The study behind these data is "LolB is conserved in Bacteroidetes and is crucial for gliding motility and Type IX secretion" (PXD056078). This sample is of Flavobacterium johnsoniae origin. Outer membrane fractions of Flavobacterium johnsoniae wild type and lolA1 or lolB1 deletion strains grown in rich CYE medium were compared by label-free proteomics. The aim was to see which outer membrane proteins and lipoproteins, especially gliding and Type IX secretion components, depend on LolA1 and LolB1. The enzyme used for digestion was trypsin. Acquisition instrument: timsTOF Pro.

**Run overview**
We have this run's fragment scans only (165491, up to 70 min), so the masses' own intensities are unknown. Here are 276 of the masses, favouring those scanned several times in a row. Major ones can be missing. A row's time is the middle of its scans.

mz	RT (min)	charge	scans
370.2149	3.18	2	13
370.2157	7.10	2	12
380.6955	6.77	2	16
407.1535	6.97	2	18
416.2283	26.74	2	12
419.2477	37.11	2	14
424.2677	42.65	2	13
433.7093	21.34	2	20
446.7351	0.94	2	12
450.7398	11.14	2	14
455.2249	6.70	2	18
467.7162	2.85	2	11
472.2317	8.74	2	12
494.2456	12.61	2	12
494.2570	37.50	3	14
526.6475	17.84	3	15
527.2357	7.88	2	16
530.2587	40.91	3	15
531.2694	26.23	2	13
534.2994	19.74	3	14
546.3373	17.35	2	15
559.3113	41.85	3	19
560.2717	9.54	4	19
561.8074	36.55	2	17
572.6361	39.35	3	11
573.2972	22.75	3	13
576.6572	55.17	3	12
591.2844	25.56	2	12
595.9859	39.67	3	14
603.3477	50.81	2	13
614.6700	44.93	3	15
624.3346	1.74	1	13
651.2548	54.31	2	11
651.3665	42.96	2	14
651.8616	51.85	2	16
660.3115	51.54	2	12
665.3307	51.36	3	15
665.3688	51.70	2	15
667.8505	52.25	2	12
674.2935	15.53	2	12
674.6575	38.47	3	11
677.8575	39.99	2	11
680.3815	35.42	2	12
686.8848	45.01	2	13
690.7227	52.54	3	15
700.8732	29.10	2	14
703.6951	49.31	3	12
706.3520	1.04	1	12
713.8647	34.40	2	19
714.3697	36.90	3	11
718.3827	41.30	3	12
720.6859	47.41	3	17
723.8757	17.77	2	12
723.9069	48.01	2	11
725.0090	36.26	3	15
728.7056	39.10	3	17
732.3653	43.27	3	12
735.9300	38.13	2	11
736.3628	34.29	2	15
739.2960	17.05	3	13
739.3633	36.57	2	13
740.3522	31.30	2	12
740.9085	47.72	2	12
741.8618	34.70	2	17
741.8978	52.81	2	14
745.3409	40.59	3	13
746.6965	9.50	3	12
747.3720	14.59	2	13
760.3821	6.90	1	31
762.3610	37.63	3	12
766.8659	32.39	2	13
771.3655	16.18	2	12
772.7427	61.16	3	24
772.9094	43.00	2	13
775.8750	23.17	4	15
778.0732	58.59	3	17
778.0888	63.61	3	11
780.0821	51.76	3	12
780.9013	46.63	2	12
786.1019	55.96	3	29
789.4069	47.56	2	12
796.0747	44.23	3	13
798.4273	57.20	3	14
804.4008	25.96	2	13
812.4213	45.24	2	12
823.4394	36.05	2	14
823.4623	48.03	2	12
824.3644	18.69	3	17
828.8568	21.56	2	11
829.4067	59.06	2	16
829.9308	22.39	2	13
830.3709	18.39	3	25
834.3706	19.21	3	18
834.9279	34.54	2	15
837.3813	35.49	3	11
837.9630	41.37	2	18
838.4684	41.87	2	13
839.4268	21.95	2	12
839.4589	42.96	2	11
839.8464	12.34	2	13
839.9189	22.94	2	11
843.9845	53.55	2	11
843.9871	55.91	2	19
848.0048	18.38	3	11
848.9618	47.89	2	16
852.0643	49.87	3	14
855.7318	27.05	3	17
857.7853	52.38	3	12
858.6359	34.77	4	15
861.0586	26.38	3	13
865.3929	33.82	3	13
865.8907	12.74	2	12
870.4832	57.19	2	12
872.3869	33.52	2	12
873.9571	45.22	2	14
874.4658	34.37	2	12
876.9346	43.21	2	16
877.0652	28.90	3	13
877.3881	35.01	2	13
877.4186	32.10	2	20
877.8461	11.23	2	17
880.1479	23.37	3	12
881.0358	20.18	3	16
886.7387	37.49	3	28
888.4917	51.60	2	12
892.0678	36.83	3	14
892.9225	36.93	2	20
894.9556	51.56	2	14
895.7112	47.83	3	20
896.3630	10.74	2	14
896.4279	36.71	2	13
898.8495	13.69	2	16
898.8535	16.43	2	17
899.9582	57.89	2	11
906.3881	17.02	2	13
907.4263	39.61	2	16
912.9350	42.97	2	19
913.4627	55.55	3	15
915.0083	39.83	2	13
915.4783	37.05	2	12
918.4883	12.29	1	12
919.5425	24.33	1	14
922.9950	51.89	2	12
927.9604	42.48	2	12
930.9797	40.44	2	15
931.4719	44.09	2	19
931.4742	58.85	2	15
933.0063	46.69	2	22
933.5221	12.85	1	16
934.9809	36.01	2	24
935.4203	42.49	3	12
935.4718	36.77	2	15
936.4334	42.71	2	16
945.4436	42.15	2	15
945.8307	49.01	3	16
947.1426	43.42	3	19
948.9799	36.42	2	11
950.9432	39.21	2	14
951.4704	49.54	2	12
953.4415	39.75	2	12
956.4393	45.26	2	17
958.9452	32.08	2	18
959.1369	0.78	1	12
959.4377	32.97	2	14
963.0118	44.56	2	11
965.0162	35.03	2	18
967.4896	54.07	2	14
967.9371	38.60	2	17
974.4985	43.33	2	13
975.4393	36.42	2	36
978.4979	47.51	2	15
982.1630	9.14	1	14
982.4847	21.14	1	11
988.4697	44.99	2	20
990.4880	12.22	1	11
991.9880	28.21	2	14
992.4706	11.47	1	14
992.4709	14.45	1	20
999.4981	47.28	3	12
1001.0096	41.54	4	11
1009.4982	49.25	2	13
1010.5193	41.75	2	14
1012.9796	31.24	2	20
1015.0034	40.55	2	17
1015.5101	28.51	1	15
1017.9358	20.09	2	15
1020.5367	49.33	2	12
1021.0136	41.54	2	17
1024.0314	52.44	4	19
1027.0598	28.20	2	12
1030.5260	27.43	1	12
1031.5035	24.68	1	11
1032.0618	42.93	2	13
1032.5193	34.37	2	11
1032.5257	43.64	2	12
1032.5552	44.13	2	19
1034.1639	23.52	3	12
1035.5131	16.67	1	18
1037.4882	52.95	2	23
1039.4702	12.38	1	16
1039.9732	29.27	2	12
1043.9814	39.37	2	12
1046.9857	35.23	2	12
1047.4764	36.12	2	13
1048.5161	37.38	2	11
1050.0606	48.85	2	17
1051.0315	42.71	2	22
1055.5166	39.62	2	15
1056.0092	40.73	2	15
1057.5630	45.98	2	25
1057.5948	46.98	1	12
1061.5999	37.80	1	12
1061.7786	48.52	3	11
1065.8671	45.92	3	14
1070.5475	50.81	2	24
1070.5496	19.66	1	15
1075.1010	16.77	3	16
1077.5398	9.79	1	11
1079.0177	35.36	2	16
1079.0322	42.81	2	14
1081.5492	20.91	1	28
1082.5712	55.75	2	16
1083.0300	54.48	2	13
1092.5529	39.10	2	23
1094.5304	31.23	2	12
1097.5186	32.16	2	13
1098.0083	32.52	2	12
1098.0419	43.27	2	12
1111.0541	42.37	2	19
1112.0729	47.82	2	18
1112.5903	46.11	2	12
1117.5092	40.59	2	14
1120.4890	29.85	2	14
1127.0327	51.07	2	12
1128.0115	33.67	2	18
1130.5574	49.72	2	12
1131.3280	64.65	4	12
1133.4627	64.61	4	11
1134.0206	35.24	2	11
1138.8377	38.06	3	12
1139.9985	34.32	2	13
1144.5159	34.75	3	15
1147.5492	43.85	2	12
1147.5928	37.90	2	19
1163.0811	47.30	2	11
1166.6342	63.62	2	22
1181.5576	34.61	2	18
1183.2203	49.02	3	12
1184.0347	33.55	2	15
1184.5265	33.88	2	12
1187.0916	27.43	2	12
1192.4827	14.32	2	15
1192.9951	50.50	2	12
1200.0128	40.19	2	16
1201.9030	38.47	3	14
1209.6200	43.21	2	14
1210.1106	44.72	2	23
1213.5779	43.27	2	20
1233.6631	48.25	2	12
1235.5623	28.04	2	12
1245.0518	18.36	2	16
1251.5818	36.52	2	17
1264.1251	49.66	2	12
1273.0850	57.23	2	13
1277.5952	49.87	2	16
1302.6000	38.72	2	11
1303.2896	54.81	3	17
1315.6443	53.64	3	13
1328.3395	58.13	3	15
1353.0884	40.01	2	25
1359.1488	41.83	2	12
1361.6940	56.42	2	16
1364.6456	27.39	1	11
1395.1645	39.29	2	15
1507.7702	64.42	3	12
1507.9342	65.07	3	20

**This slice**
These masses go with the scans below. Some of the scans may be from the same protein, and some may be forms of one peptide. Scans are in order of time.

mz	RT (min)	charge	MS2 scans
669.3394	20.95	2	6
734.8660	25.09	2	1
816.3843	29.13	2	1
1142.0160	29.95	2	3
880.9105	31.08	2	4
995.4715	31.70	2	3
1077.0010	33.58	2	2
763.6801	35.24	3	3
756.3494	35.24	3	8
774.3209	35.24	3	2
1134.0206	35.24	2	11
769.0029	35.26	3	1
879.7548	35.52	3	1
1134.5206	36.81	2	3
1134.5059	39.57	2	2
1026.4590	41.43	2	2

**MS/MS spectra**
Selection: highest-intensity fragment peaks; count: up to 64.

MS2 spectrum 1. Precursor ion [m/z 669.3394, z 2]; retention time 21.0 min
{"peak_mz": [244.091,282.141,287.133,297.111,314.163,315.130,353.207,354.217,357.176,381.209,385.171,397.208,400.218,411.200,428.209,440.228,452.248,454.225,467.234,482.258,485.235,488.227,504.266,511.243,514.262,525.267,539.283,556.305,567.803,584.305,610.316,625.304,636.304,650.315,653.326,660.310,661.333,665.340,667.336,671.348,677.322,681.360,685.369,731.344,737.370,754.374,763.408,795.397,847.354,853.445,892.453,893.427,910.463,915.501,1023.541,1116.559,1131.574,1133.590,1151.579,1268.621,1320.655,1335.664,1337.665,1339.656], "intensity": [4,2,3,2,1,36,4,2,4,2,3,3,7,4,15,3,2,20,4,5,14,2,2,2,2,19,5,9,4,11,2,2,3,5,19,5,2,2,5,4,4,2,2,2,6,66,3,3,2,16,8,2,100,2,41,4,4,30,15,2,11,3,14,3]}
First choice: ADQLGVTQAGYSK [very high]
Protein: Transcriptional regulator, XRE family (Fjoh_4208, A5FC55)
Peak labels: 244.091 is int(DQ) | 287.133 is a3 | 315.130 is b3 | 357.176 is int(DQL) | 397.208 is y3 | 400.218 is int(VTQA) | 454.225 is y4 | 485.235 is b5 | 525.267 is y5 | 556.305 is a6 | 584.305 is b6 | 625.304 is y12-NH3++ | 636.304 is y6-NH3 | 653.326 is y6 | 667.336 is b7-H2O | 754.374 is y7 | 795.397 is b8-H2O | 853.445 is y8 | 892.453 is y9-H2O | 910.463 is y9 | 1023.541 is y10 | 1133.590 is y11-H2O | 1337.665 is p

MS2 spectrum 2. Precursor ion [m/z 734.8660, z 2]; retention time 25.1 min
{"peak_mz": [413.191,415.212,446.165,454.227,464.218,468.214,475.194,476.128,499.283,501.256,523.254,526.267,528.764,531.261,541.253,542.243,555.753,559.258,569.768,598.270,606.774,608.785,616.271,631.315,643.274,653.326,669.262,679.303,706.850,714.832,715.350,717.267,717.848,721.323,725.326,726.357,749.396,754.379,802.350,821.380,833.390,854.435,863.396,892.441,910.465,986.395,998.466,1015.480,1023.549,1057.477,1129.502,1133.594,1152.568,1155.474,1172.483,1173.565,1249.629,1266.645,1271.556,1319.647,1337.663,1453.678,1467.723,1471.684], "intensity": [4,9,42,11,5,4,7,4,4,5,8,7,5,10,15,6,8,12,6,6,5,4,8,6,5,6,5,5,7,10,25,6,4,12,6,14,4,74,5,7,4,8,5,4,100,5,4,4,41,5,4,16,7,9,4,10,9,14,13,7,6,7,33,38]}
Relative to scan 1, the neutral mass is about 131.05 Da heavier. Shared peaks include scan 1's y4, y6, y7, y9 and y10. Moved by the same mass: that scan's b6 to 715.350 (b7 here).
First choice: MADQLGVTQAGYSK [very high]
Protein: Transcriptional regulator, XRE family (Fjoh_4208, A5FC55)
Peak labels: 446.165 is b4 | 454.227 is y4 | 531.261 is a5 | 541.253 is b5-H2O | 559.258 is b5 | 598.270 is b6-H2O | 616.271 is b6 | 653.326 is y6 | 715.350 is b7 | 726.357 is p-NH3++ | 754.379 is y7 | 892.441 is y9-H2O | 910.465 is y9 | 998.466 is b10-NH3 | 1015.480 is b10 | 1023.549 is y10 | 1133.594 is y11-H2O | 1249.629 is y12-NH3 | 1266.645 is y12 | 1319.647 is y13-H2O | 1337.663 is y13

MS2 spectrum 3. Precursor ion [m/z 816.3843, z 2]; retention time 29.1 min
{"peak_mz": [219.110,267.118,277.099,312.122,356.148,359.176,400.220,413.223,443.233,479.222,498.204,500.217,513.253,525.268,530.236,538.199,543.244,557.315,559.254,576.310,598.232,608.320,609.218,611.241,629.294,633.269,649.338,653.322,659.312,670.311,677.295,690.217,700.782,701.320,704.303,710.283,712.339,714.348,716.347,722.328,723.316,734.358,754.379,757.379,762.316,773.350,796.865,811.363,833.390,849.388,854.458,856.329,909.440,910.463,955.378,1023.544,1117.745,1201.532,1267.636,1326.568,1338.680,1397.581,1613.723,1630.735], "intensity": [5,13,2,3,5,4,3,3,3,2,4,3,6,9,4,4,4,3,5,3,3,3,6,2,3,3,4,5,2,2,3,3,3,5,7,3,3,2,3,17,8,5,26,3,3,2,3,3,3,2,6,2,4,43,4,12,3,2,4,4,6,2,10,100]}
Compared with scan 2, the neutral mass is about 163.04 Da heavier. Recurring here: scan 2's y6, y7, y9 and y10.
First choice: YMADQLGVTQAGYSK [moderate]
Protein: Transcriptional regulator, XRE family (Fjoh_4208, A5FC55), if the peptide is right
Peak labels: 267.118 is a2 | 277.099 is b2-H2O | 400.220 is int(VTQA) | 525.268 is y5 | 576.310 is y11++ | 653.322 is y6 | 704.303 is b6-H2O | 722.328 is b6 | 754.379 is y7 | 762.316 is b7-NH3 | 910.463 is y9 | 1023.544 is y10

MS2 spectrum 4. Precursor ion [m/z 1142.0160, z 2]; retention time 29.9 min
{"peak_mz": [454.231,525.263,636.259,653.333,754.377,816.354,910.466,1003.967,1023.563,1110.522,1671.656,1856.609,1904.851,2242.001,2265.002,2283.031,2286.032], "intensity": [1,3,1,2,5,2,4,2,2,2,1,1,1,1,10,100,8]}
Against scan 2, this peptide measures about 814.30 Da heavier. Recurring here: that scan's y4, y6, y7, y9 and y10.
First choice: NYTQEYM[+15.9949]ADQLGVTQAGYSK [high]
Protein: Transcriptional regulator, XRE family (Fjoh_4208, A5FC55)
Peak labels: 454.231 is y4 | 525.263 is y5 | 636.259 is b5 | 653.333 is y6 | 754.377 is y7 | 910.466 is y9 | 1023.563 is y10 | 1904.851 is y17 | 2283.031 is p

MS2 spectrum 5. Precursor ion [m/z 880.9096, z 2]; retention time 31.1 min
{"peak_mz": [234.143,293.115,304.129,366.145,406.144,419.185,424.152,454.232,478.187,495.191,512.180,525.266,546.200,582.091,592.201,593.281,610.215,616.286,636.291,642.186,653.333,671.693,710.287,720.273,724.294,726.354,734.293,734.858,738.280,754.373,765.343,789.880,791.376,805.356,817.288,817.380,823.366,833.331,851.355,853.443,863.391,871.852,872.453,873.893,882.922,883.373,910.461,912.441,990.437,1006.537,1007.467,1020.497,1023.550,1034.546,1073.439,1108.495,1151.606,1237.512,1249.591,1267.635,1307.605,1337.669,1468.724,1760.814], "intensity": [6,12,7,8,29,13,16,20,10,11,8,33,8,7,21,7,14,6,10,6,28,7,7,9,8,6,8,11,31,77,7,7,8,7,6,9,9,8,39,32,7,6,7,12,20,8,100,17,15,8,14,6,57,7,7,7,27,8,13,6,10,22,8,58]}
Against scan 2, the neutral mass is about 292.09 Da heavier. The peaks in common include scan 2's y4, y6, y7, y9, y10 and y13. Shifted by that mass: scan 2's b5 to 851.355 (b7 here).
First choice: EYMADQLGVTQAGYSK [very high]
Protein: Transcriptional regulator, XRE family (Fjoh_4208, A5FC55)
Peak labels: 234.143 is y2 | 293.115 is b2 | 406.144 is b3-H2O | 424.152 is b3 | 454.232 is y4 | 495.191 is b4 | 525.266 is y5 | 592.201 is b5-H2O | 610.215 is b5 | 636.291 is y6-NH3 | 653.333 is y6 | 720.273 is b6-H2O | 726.354 is y14-NH3++ | 734.858 is y14++ | 738.280 is b6 | 754.373 is y7 | 823.366 is a7 | 851.355 is b7 | 853.443 is y8 | 910.461 is y9 | 990.437 is b9-NH3 | 1006.537 is y10-NH3 | 1007.467 is b9 | 1023.550 is y10 | 1108.495 is b10 | 1151.606 is y11 | 1249.591 is y12-NH3 | 1307.605 is b12 | 1337.669 is y13 | 1468.724 is y14 | 1760.814 is p

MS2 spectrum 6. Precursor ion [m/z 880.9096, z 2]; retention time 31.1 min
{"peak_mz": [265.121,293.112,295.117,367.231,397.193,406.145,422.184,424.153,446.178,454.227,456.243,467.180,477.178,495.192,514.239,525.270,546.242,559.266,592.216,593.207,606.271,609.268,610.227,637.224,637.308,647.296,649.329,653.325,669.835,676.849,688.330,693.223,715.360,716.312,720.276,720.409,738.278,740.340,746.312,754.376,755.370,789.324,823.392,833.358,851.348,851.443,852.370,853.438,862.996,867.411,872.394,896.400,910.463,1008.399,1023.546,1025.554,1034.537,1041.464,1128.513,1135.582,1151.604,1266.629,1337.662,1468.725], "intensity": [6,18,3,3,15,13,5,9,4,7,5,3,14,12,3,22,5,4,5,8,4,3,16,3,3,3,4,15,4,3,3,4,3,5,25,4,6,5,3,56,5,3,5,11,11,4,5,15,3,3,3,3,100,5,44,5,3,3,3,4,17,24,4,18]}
The same precursor as scan 5 and at about the same time. The peaks in common include scan 5's y6, y7, y8, y9, y10, y11, y13 and y14.
First choice: EYMADQLGVTQAGYSK [very high]
Protein: Transcriptional regulator, XRE family (Fjoh_4208, A5FC55)
Peak labels: 265.121 is a2 | 293.112 is b2 | 406.145 is b3-H2O | 424.153 is b3 | 454.227 is y4 | 477.178 is b4-H2O | 495.192 is b4 | 525.270 is y5 | 592.216 is b5-H2O | 610.227 is b5 | 653.325 is y6 | 720.276 is b6-H2O | 738.278 is b6 | 754.376 is y7 | 833.358 is b7-H2O | 851.348 is b7 | 853.438 is y8 | 872.394 is p-NH3++ | 910.463 is y9 | 1023.546 is y10 | 1151.604 is y11 | 1266.629 is y12 | 1337.662 is y13 | 1468.725 is y14

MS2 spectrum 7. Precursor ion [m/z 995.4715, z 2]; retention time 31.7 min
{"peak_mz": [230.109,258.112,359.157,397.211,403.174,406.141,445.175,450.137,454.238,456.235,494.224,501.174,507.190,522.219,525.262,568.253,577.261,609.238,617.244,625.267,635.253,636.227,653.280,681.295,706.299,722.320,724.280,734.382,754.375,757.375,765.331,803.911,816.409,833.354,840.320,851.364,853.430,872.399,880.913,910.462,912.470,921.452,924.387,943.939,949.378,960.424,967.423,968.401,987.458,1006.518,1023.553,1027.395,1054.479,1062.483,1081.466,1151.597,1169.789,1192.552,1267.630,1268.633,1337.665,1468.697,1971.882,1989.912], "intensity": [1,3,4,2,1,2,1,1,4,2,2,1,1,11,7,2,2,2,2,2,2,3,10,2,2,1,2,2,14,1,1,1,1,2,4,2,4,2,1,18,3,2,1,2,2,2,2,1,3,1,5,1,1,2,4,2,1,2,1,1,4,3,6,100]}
Relative to scan 5, this peptide measures about 229.12 Da heavier. The peaks in common include scan 5's y5, y7, y8, y9, y10, y11, y13 and y14.
First choice: TQEYMADQLGVTQAGYSK [very high]
Protein: Transcriptional regulator, XRE family (Fjoh_4208, A5FC55)
Peak labels: 230.109 is b2 | 359.157 is b3 | 397.211 is y3 | 454.238 is y4 | 494.224 is a4 | 522.219 is b4 | 525.262 is y5 | 635.253 is b5-H2O | 636.227 is b5-NH3 | 706.299 is b6-H2O | 754.375 is y7 | 853.430 is y8 | 872.399 is y16-NH3++ | 880.913 is y16++ | 910.462 is y9 | 949.378 is b8-H2O | 1006.518 is y10-NH3 | 1023.553 is y10 | 1151.597 is y11 | 1337.665 is y13 | 1468.697 is y14 | 1989.912 is p

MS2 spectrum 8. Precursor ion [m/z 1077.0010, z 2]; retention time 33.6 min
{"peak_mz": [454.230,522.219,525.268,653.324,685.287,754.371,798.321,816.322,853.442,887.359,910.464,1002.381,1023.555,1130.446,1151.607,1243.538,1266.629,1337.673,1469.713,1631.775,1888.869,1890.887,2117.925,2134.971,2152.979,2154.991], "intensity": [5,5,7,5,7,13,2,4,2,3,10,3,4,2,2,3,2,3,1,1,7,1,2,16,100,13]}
Relative to scan 7, the neutral mass is about 163.06 Da heavier. Recurring here: scan 7's y4, y5, y7, y8, y9, y10, y11 and y13. Moved by the same mass: that scan's b3 to 522.219 (b4 here), b4 to 685.287 (b5 here), y14 to 1631.775 (y15 here).
First choice: YTQEYMADQLGVTQAGYSK [very high]
Protein: Transcriptional regulator, XRE family (Fjoh_4208, A5FC55)
Peak labels: 454.230 is y4 | 522.219 is b4 | 525.268 is y5 | 653.324 is y6 | 685.287 is b5 | 754.371 is y7 | 798.321 is b6-H2O | 816.322 is b6 | 853.442 is y8 | 887.359 is b7 | 910.464 is y9 | 1002.381 is b8 | 1023.555 is y10 | 1130.446 is b9 | 1151.607 is y11 | 1243.538 is b10 | 1266.629 is y12 | 1337.673 is y13 | 1631.775 is y15 | 1888.869 is y17 | 2152.979 is p

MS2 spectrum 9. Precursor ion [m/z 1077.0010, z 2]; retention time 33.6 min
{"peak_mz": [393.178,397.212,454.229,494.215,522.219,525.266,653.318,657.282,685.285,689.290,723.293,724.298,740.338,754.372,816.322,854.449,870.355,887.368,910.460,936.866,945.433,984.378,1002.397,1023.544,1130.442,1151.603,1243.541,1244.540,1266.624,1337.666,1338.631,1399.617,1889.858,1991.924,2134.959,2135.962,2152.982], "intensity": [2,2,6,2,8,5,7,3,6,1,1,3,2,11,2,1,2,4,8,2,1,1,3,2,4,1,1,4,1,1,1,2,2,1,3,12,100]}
Same precursor as scan 8 and at about the same time. The peaks in common include scan 8's y5, y6, y7, y9, y10, y11, y12 and y13.
First choice: YTQEYMADQLGVTQAGYSK [very high]
Protein: Transcriptional regulator, XRE family (Fjoh_4208, A5FC55)
Peak labels: 393.178 is b3 | 397.212 is y3 | 454.229 is y4 | 522.219 is b4 | 525.266 is y5 | 653.318 is y6 | 685.285 is b5 | 754.372 is y7 | 816.322 is b6 | 887.368 is b7 | 910.460 is y9 | 984.378 is b8-H2O | 1002.397 is b8 | 1023.544 is y10 | 1130.442 is b9 | 1151.603 is y11 | 1243.541 is b10 | 1266.624 is y12 | 1337.666 is y13 | 1399.617 is b12 | 2152.982 is p

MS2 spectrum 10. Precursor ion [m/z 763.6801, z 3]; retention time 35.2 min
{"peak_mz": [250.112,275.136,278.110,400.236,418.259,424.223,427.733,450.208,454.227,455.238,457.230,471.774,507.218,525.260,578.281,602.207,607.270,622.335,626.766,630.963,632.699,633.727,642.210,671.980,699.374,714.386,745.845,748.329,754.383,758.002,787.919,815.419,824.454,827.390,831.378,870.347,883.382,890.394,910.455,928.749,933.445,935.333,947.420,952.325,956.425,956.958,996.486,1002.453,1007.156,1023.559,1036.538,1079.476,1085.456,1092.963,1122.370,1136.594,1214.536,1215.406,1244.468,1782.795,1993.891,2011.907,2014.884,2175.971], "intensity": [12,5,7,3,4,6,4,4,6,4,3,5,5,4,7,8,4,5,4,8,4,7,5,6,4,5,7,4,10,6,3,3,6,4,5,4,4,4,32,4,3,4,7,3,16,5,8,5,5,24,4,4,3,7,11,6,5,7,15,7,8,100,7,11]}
First choice: NYTQEYMADQLGVTQAGYSK + a sodium ion in place of a proton (+21.982 Da) (site open) [low]
Protein: Transcriptional regulator, XRE family (Fjoh_4208, A5FC55), if the peptide is right
Peak labels: 278.110 is b2 | 454.227 is y4 | 507.218 is b4 | 525.260 is y5 | 745.845 is y14++ | 754.383 is y7 | 758.002 is p-NH3+++ | 827.390 is y15++ | 883.382 is y16-NH3++ | 910.455 is y9 | 947.420 is y17-NH3++ | 1023.559 is y10 | 1079.476 is y19-NH3++ | 1782.795 is y16 | 1993.891 is y18-H2O | 2011.907 is y18

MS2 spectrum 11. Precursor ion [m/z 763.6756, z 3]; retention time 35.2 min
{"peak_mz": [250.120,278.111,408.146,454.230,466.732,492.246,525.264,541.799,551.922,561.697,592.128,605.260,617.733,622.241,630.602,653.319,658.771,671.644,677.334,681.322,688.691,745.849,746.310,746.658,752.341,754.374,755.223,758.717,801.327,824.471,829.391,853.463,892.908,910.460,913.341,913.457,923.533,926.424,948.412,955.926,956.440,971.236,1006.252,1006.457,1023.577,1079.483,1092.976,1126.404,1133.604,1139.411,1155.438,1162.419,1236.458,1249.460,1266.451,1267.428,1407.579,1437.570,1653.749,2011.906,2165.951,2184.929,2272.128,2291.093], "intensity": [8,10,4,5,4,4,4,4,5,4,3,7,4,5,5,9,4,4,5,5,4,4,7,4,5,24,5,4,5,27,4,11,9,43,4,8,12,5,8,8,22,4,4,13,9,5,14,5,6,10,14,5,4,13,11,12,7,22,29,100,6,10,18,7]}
Against scan 4, the neutral mass is about 5.99 Da heavier. Shared peaks include scan 4's y4, y5, y6, y7 and y9.
First choice: NYTQEYMADQLGVTQAGYSK plus a sodium ion in place of a proton (+21.982 Da), site not determined [high]
Protein: Transcriptional regulator, XRE family (Fjoh_4208, A5FC55)
Peak labels: 250.120 is a2 | 278.111 is b2 | 454.230 is y4 | 525.264 is y5 | 653.319 is y6 | 745.849 is y14++ | 754.374 is y7 | 910.460 is y9 | 913.341 is b7-NH3 | 955.926 is y17++ | 1006.457 is y18++ | 1079.483 is y19-NH3++ | 1133.604 is y11-H2O | 1249.460 is b10-NH3 | 1266.451 is b10 | 1653.749 is y15 | 2011.906 is y18

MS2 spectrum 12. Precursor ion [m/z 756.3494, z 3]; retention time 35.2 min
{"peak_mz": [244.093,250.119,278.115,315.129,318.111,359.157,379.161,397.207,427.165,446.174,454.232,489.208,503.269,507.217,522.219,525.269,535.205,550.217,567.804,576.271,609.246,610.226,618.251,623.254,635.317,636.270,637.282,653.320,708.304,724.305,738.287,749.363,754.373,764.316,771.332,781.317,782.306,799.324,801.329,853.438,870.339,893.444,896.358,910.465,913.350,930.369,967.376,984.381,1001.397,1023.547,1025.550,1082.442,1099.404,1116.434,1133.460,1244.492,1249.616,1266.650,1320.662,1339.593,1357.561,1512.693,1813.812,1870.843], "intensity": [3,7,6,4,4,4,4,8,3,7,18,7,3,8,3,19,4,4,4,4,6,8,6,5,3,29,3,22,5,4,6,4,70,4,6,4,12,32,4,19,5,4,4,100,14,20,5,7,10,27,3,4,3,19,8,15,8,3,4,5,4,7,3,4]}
Relative to scan 4, this peptide measures about 15.99 Da lighter. Recurring here: scan 4's b5, y4, y5, y6, y7, y9 and y10.
First choice: NYTQEYMADQLGVTQAGYSK [very high]
Protein: Transcriptional regulator, XRE family (Fjoh_4208, A5FC55)
Peak labels: 244.093 is int(DQ) | 250.119 is a2 | 278.115 is b2 | 315.129 is int(ADQ) | 318.111 is int(MAD) | 359.157 is int(TQE) | 379.161 is b3 | 397.207 is y3 | 446.174 is int(MADQ) | 454.232 is y4 | 489.208 is b4-H2O | 503.269 is y10-H2O++ | 507.217 is b4 | 522.219 is int(YTQE) | 525.269 is y5 | 567.804 is y11-NH3++ | 618.251 is b5-H2O | 635.317 is y6-H2O | 636.270 is b5 | 653.320 is y6 | 754.373 is y7 | 771.332 is a6 | 781.317 is b6-H2O | 782.306 is b6-NH3 | 799.324 is b6 | 853.438 is y8 | 893.444 is y9-NH3 | 910.465 is y9 | 913.350 is b7-NH3 | 930.369 is b7 | 984.381 is b8-NH3 | 1001.397 is b8 | 1023.547 is y10 | 1099.404 is b9-NH3 | 1116.434 is b9 | 1244.492 is b10 | 1249.616 is y12-NH3 | 1266.650 is y12 | 1320.662 is y13-NH3 | 1357.561 is b11 | 1813.812 is b16 | 1870.843 is b17

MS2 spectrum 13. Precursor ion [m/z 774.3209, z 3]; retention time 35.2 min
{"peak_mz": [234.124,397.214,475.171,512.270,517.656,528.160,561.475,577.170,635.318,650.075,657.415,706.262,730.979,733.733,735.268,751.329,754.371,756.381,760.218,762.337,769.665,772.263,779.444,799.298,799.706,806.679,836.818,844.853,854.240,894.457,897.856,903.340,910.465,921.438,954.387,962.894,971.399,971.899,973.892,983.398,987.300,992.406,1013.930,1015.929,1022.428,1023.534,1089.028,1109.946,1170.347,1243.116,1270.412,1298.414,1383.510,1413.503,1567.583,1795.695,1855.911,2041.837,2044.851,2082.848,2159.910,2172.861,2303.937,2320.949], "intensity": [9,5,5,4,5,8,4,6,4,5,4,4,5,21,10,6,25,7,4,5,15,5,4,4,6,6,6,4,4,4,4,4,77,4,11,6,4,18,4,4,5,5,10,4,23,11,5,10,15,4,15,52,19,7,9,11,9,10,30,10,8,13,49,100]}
First choice: NYTQEYM[+15.9949]ADQLGVTQAGYSK plus a calcium ion in place of two protons (+37.947 Da), site not determined [low]
Protein: Transcriptional regulator, XRE family (Fjoh_4208, A5FC55), if the peptide is right
Peak labels: 512.270 is y10++ | 754.371 is y7 | 962.894 is y17-H2O++ | 971.899 is y17++ | 1022.428 is y18++ | 1023.534 is y10 | 1170.347 is b9 | 1270.412 is a10 | 1298.414 is b10 | 1567.583 is b13 | 2320.949 is p

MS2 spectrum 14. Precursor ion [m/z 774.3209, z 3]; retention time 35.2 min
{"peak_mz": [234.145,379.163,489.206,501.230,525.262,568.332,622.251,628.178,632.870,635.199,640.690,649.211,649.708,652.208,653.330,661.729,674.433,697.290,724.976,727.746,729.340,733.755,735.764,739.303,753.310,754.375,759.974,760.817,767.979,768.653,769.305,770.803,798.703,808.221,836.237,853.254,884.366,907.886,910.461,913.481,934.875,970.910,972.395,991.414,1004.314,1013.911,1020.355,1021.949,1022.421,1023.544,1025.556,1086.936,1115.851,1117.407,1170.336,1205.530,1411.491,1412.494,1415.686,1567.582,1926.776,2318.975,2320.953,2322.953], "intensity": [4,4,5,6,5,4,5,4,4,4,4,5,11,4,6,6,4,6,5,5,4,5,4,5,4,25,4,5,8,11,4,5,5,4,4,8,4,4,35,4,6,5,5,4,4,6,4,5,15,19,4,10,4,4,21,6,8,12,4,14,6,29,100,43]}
First choice: NYTQEYM[+15.9949]ADQLGVTQAGYSK, carrying a calcium ion in place of two protons (+37.947 Da) at an undetermined site [low]
Protein: Transcriptional regulator, XRE family (Fjoh_4208, A5FC55), if the peptide is right
Peak labels: 234.145 is y2 | 379.163 is b3 | 489.206 is b4-H2O | 525.262 is y5 | 653.330 is y6 | 754.375 is y7 | 768.653 is p-NH3+++ | 907.886 is y16++ | 910.461 is y9 | 1013.911 is y18-NH3++ | 1022.421 is y18++ | 1023.544 is y10 | 1411.491 is b11 | 1412.494 is b11 isotope | 1567.582 is b13 | 2320.953 is p

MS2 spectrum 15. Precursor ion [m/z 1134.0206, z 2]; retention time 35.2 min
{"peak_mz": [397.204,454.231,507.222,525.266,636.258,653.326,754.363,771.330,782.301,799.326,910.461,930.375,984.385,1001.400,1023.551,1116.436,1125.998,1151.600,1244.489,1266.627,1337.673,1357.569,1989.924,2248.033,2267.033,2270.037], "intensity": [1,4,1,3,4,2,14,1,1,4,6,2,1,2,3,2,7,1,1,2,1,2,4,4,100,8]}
The same neutral mass as scan 12, in a different charge state and at about the same time. Shared peaks include scan 12's y3, y4, y5, y6, y7, y9, y10 and y12.
First choice: NYTQEYMADQLGVTQAGYSK [very high]
Protein: Transcriptional regulator, XRE family (Fjoh_4208, A5FC55)
Peak labels: 397.204 is y3 | 454.231 is y4 | 507.222 is b4 | 525.266 is y5 | 636.258 is b5 | 653.326 is y6 | 754.363 is y7 | 771.330 is a6 | 782.301 is b6-NH3 | 799.326 is b6 | 910.461 is y9 | 930.375 is b7 | 984.385 is b8-NH3 | 1001.400 is b8 | 1023.551 is y10 | 1116.436 is b9 | 1151.600 is y11 | 1244.489 is b10 | 1266.627 is y12 | 1337.673 is y13 | 1357.569 is b11 | 1989.924 is y18 | 2267.033 is p

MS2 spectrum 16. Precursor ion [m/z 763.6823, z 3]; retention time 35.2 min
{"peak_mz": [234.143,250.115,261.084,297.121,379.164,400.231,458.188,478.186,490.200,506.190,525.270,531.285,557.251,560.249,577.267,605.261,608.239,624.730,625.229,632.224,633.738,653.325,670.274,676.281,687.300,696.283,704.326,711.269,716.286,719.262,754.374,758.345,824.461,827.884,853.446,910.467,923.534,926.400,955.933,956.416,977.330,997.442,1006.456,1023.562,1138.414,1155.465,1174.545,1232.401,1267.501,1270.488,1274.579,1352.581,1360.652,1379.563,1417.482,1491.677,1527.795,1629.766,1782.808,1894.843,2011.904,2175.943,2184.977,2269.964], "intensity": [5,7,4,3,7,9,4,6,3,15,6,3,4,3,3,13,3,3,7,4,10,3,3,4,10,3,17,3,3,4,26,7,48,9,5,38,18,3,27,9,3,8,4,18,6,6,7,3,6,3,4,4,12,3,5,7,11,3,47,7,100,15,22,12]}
Same precursor as scan 11 and at about the same time. A modification may sit on another residue here, which would move the fragments between the two sites. Shared peaks include scan 11's y5, y6, y7, y9, y17++, y18 and y18++.
First choice: NYTQEYMADQLGVTQAGYSK with a sodium ion in place of a proton (+21.982 Da) (unlocalised) [high]
Protein: Transcriptional regulator, XRE family (Fjoh_4208, A5FC55)
Peak labels: 234.143 is y2 | 250.115 is a2 | 261.084 is b2-NH3 | 379.164 is b3 | 490.200 is b4-NH3 | 525.270 is y5 | 653.325 is y6 | 754.374 is y7 | 853.446 is y8 | 910.467 is y9 | 955.933 is y17++ | 997.442 is y18-H2O++ | 1006.456 is y18++ | 1023.562 is y10 | 1138.414 is b9 | 1379.563 is b11 | 1782.808 is y16 | 2011.904 is y18

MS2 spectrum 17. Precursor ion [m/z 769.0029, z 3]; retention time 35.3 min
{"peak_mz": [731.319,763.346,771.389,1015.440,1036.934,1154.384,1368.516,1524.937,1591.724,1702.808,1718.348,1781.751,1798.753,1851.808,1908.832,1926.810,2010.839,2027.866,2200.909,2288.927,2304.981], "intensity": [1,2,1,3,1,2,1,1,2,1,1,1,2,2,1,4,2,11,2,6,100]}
First choice: NYTQEYMADQLGVTQAGYSK plus a potassium ion in place of a proton (+37.956 Da), site not determined [low]
Protein: Transcriptional regulator, XRE family (Fjoh_4208, A5FC55), if the peptide is right
Peak labels: 1154.384 is b9 | 1781.751 is y16-NH3 | 1798.753 is y16 | 1908.832 is y17-H2O | 1926.810 is y17 | 2010.839 is y18-NH3 | 2027.866 is y18 | 2304.981 is p

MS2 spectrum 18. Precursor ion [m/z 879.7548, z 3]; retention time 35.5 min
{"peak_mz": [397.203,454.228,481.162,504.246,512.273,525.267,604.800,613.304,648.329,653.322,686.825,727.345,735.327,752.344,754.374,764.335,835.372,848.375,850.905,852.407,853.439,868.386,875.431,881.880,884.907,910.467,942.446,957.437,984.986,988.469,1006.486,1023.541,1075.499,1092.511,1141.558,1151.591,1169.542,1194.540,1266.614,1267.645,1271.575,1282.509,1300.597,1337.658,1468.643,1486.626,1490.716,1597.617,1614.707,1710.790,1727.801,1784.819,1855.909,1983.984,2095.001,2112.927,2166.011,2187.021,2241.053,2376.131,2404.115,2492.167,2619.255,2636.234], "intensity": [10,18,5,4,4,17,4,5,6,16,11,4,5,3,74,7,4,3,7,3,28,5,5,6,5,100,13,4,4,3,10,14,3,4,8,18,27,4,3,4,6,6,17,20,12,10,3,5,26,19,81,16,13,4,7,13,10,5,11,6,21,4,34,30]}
Against scan 15, the neutral mass is about 370.22 Da heavier. The peaks in common include scan 15's y5, y6, y7, y9, y10, y11, y12 and y13. Shifted by that mass: scan 15's b5 to 1006.486 (b8 here), b6 to 1169.542 (b9 here), b7 to 1300.597 (b10 here), b9 to 1486.626 (b12 here), b10 to 1614.707 (b13 here).
First choice: ELKNYTQEYMADQLGVTQAGYSK [very high]
Protein: Transcriptional regulator, XRE family (Fjoh_4208, A5FC55)
Peak labels: 397.203 is y3 | 454.228 is y4 | 512.273 is y10++ | 525.267 is y5 | 648.329 is b5 | 653.322 is y6 | 735.327 is b12-NH3++ | 754.374 is y7 | 853.439 is y8 | 910.467 is y9 | 942.446 is b16++ | 988.469 is b8-H2O | 1006.486 is b8 | 1023.541 is y10 | 1092.511 is b19++ | 1151.591 is y11 | 1169.542 is b9 | 1266.614 is y12 | 1300.597 is b10 | 1337.658 is y13 | 1468.643 is b12-H2O | 1486.626 is b12 | 1614.707 is b13 | 1710.790 is b14-NH3 | 1727.801 is b14 | 1784.819 is b15 | 2095.001 is b18-H2O | 2166.011 is b19-H2O | 2241.053 is b20 | 2404.115 is b21

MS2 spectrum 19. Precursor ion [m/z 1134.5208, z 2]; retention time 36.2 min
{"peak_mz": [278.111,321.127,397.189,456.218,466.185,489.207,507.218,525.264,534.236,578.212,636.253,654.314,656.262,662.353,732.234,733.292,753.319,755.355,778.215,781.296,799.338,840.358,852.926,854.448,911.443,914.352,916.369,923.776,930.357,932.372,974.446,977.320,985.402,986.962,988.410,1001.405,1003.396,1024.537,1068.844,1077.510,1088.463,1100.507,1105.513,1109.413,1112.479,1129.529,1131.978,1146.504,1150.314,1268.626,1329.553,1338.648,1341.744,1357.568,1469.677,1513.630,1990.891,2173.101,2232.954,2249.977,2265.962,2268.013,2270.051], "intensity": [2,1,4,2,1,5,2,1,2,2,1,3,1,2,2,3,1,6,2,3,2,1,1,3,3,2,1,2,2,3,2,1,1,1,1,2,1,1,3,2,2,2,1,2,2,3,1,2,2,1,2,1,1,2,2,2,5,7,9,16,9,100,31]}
Relative to scan 15, the neutral mass is about 1.00 Da heavier. Recurring here: that scan's b4, b5, b6, b7, b8, b11 and y5. Moved by the same mass: that scan's y6 to 654.314, y7 to 755.355, y9 to 911.443, y10 to 1024.537, y13 to 1338.648.
First choice: NYTQEYMADQLGVTQ[+0.9840]AGYSK [very high]
Protein: Transcriptional regulator, XRE family (Fjoh_4208, A5FC55)
Peak labels: 278.111 is b2 | 489.207 is b4-H2O | 507.218 is b4 | 525.264 is y5 | 636.253 is b5 | 654.314 is y6 | 755.355 is y7 | 799.338 is b6 | 911.443 is y9 | 930.357 is b7 | 986.962 is y18-H2O++ | 1001.405 is b8 | 1024.537 is y10 | 1338.648 is y13 | 1357.568 is b11 | 1469.677 is y14 | 1990.891 is y18 | 2268.013 is p

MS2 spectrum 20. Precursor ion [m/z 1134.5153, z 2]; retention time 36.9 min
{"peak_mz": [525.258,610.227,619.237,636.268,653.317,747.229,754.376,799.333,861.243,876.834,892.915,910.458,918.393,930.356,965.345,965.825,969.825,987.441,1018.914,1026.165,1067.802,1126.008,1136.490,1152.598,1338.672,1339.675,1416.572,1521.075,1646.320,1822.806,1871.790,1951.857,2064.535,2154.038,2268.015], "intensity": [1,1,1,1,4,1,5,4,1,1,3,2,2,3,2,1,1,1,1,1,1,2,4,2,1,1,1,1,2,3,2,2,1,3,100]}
The same precursor as scan 19. A modification may sit on another residue here, which would move the fragments between the two sites. Shared peaks include that scan's b5, b6, b7, y5 and y13.
First choice: NYTQEYMADQ[+0.9840]LGVTQAGYSK [moderate] / NYTQEYMADQLGVTQAGYSK selected as M+1 [very low]
Deamidation and a 13C precursor both add about 1 Da.
Protein: Transcriptional regulator, XRE family (Fjoh_4208, A5FC55)
Peak labels, assuming the first: 525.258 is y5 | 619.237 is b5-NH3 | 636.268 is b5 | 653.317 is y6 | 754.376 is y7 | 799.333 is b6 | 910.458 is y9 | 930.356 is b7 | 987.441 is y18-NH3++ | 1126.008 is p-NH3++ | 1152.598 is y11 | 1338.672 is y13 | 1339.675 is y13 isotope | 1871.790 is b17 | 2268.015 is p

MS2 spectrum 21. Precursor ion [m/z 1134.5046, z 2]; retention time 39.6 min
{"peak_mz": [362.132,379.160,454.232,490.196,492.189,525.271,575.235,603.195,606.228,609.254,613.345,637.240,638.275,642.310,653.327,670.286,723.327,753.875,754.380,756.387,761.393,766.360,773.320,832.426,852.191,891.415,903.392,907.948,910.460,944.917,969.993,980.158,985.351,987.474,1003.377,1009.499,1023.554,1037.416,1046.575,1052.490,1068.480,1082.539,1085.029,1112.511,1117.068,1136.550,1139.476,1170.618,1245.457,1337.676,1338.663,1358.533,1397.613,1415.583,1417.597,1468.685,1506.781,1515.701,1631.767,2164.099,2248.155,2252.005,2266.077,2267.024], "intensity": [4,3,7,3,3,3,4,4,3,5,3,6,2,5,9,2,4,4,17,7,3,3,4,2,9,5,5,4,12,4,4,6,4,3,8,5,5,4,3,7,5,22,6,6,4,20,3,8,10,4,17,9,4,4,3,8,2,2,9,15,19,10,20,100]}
Compared with scan 15, the neutral mass is about 0.97 Da heavier. Recurring here: that scan's y4, y5, y6, y7, y9, y10 and y13. Shifted by that mass: that scan's b5 to 637.240, b10 to 1245.457, b11 to 1358.533.
First choice: NYTQ[+0.9840]EYMADQLGVTQAGYSK [moderate] / N[+0.9840]YTQEYMADQLGVTQAGYSK [very low]
Localization is not certain.
Protein: Transcriptional regulator, XRE family (Fjoh_4208, A5FC55)
Peak labels, assuming the first: 362.132 is b3-NH3 | 379.160 is b3 | 454.232 is y4 | 490.196 is b4-H2O | 525.271 is y5 | 609.254 is a5 | 637.240 is b5 | 653.327 is y6 | 754.380 is y7 | 910.460 is y9 | 985.351 is b8-NH3 | 1023.554 is y10 | 1068.480 is y19-H2O++ | 1245.457 is b10 | 1337.676 is y13 | 1358.533 is b11 | 1415.583 is b12 | 1468.685 is y14 | 1631.767 is y15

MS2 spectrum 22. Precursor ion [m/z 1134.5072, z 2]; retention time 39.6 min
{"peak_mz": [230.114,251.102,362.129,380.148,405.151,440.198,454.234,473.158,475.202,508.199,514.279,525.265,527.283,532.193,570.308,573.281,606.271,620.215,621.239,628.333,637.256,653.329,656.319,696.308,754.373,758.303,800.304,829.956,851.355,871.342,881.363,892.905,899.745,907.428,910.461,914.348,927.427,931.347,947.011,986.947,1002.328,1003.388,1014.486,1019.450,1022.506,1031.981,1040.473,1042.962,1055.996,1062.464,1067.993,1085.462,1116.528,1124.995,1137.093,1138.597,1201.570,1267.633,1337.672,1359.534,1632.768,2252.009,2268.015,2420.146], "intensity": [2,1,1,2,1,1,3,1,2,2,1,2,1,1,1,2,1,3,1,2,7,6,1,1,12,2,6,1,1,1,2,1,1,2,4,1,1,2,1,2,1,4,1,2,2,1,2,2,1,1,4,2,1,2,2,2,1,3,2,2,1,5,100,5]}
Relative to scan 15, this peptide measures about 0.97 Da heavier. The peaks in common include that scan's y4, y5, y6, y7, y9 and y13. Moved by the same mass: that scan's b4 to 508.199, b6 to 800.304, b7 to 931.347.
First choice: N[+0.9840]YTQEYMADQLGVTQAGYSK [high]
Protein: Transcriptional regulator, XRE family (Fjoh_4208, A5FC55)
Peak labels: 251.102 is a2 | 362.129 is b3-H2O | 380.148 is b3 | 454.234 is y4 | 508.199 is b4 | 525.265 is y5 | 620.215 is b5-NH3 | 637.256 is b5 | 653.329 is y6 | 754.373 is y7 | 800.304 is b6 | 910.461 is y9 | 931.347 is b7 | 986.947 is y18-NH3++ | 1067.993 is y19-H2O++ | 1337.672 is y13 | 2268.015 is p

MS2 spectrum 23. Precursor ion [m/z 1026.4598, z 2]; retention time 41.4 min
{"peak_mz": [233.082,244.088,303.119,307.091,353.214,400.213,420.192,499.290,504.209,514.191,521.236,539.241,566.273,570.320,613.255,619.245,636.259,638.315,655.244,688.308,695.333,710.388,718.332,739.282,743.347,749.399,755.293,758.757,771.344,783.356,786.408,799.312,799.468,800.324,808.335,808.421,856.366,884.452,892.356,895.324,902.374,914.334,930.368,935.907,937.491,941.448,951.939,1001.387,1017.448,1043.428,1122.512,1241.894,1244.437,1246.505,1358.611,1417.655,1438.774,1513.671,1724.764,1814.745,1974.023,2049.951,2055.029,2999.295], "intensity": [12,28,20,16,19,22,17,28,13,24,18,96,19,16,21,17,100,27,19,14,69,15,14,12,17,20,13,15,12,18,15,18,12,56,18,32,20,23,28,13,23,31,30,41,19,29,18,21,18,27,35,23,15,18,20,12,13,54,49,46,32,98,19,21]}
Against scan 12, the neutral mass is about 215.12 Da lighter. Shared peaks include scan 12's b5, b6, b7 and b8. Moved by the same mass: that scan's y7 to 539.241 (y5 here), y8 to 638.315 (y6 here), y9 to 695.333 (y7 here), y10 to 808.421 (y8 here).
First choice: NYTQEYMADQLGVTQAGY [high]
Protein: Transcriptional regulator, XRE family (Fjoh_4208, A5FC55)
Peak labels: 521.236 is y5-H2O | 539.241 is y5 | 619.245 is b5-NH3 | 636.259 is b5 | 638.315 is y6 | 695.333 is y7 | 799.312 is b6 | 808.421 is y8 | 930.368 is b7 | 1001.387 is b8 | 1017.448 is p-H2O++ | 1513.671 is b13 | 1724.764 is b15-H2O

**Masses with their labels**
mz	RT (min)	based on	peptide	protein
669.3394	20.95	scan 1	ADQLGVTQAGYSK	Transcriptional regulator, XRE family (A5FC55)
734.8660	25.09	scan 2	MADQLGVTQAGYSK	Transcriptional regulator, XRE family (A5FC55)
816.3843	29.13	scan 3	YMADQLGVTQAGYSK (uncertain)	Transcriptional regulator, XRE family (A5FC55), if the peptide is right
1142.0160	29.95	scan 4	NYTQEYM[+15.9949]ADQLGVTQAGYSK	Transcriptional regulator, XRE family (A5FC55)
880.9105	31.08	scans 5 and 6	EYMADQLGVTQAGYSK	Transcriptional regulator, XRE family (A5FC55)
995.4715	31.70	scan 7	TQEYMADQLGVTQAGYSK	Transcriptional regulator, XRE family (A5FC55)
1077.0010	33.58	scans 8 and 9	YTQEYMADQLGVTQAGYSK	Transcriptional regulator, XRE family (A5FC55)
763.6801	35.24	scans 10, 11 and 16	NYTQEYMADQLGVTQAGYSK and a sodium ion in place of a proton (+21.982 Da), position not fixed by the fragments	Transcriptional regulator, XRE family (A5FC55)
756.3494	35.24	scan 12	NYTQEYMADQLGVTQAGYSK	Transcriptional regulator, XRE family (A5FC55)
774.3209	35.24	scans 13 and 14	NYTQEYM[+15.9949]ADQLGVTQAGYSK with a calcium ion in place of two protons (+37.947 Da) (unlocalised) (only a guess)	Transcriptional regulator, XRE family (A5FC55), if the peptide is right
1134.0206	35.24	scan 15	NYTQEYMADQLGVTQAGYSK	Transcriptional regulator, XRE family (A5FC55)
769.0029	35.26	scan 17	NYTQEYMADQLGVTQAGYSK, carrying a potassium ion in place of a proton (+37.956 Da) at an undetermined site (only a guess)	Transcriptional regulator, XRE family (A5FC55), if the peptide is right
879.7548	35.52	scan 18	ELKNYTQEYMADQLGVTQAGYSK	Transcriptional regulator, XRE family (A5FC55)
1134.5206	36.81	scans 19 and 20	NYTQEYMADQLGVTQ[+0.9840]AGYSK	Transcriptional regulator, XRE family (A5FC55)
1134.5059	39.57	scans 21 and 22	N[+0.9840]YTQEYMADQLGVTQAGYSK	Transcriptional regulator, XRE family (A5FC55)
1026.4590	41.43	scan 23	NYTQEYMADQLGVTQAGY	Transcriptional regulator, XRE family (A5FC55)

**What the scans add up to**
- Scans 1, 2, 4, 5, 6, 7, 8, 9, 11, 12, 15, 16, 18, 19, 20, 21, 22 and 23: 8 peptides of Transcriptional regulator, XRE family (Fjoh_4208, A5FC55). These scans cover residues 14-36 of its 129 residues. Scans 3, 10, 13, 14 and 17 may belong here too.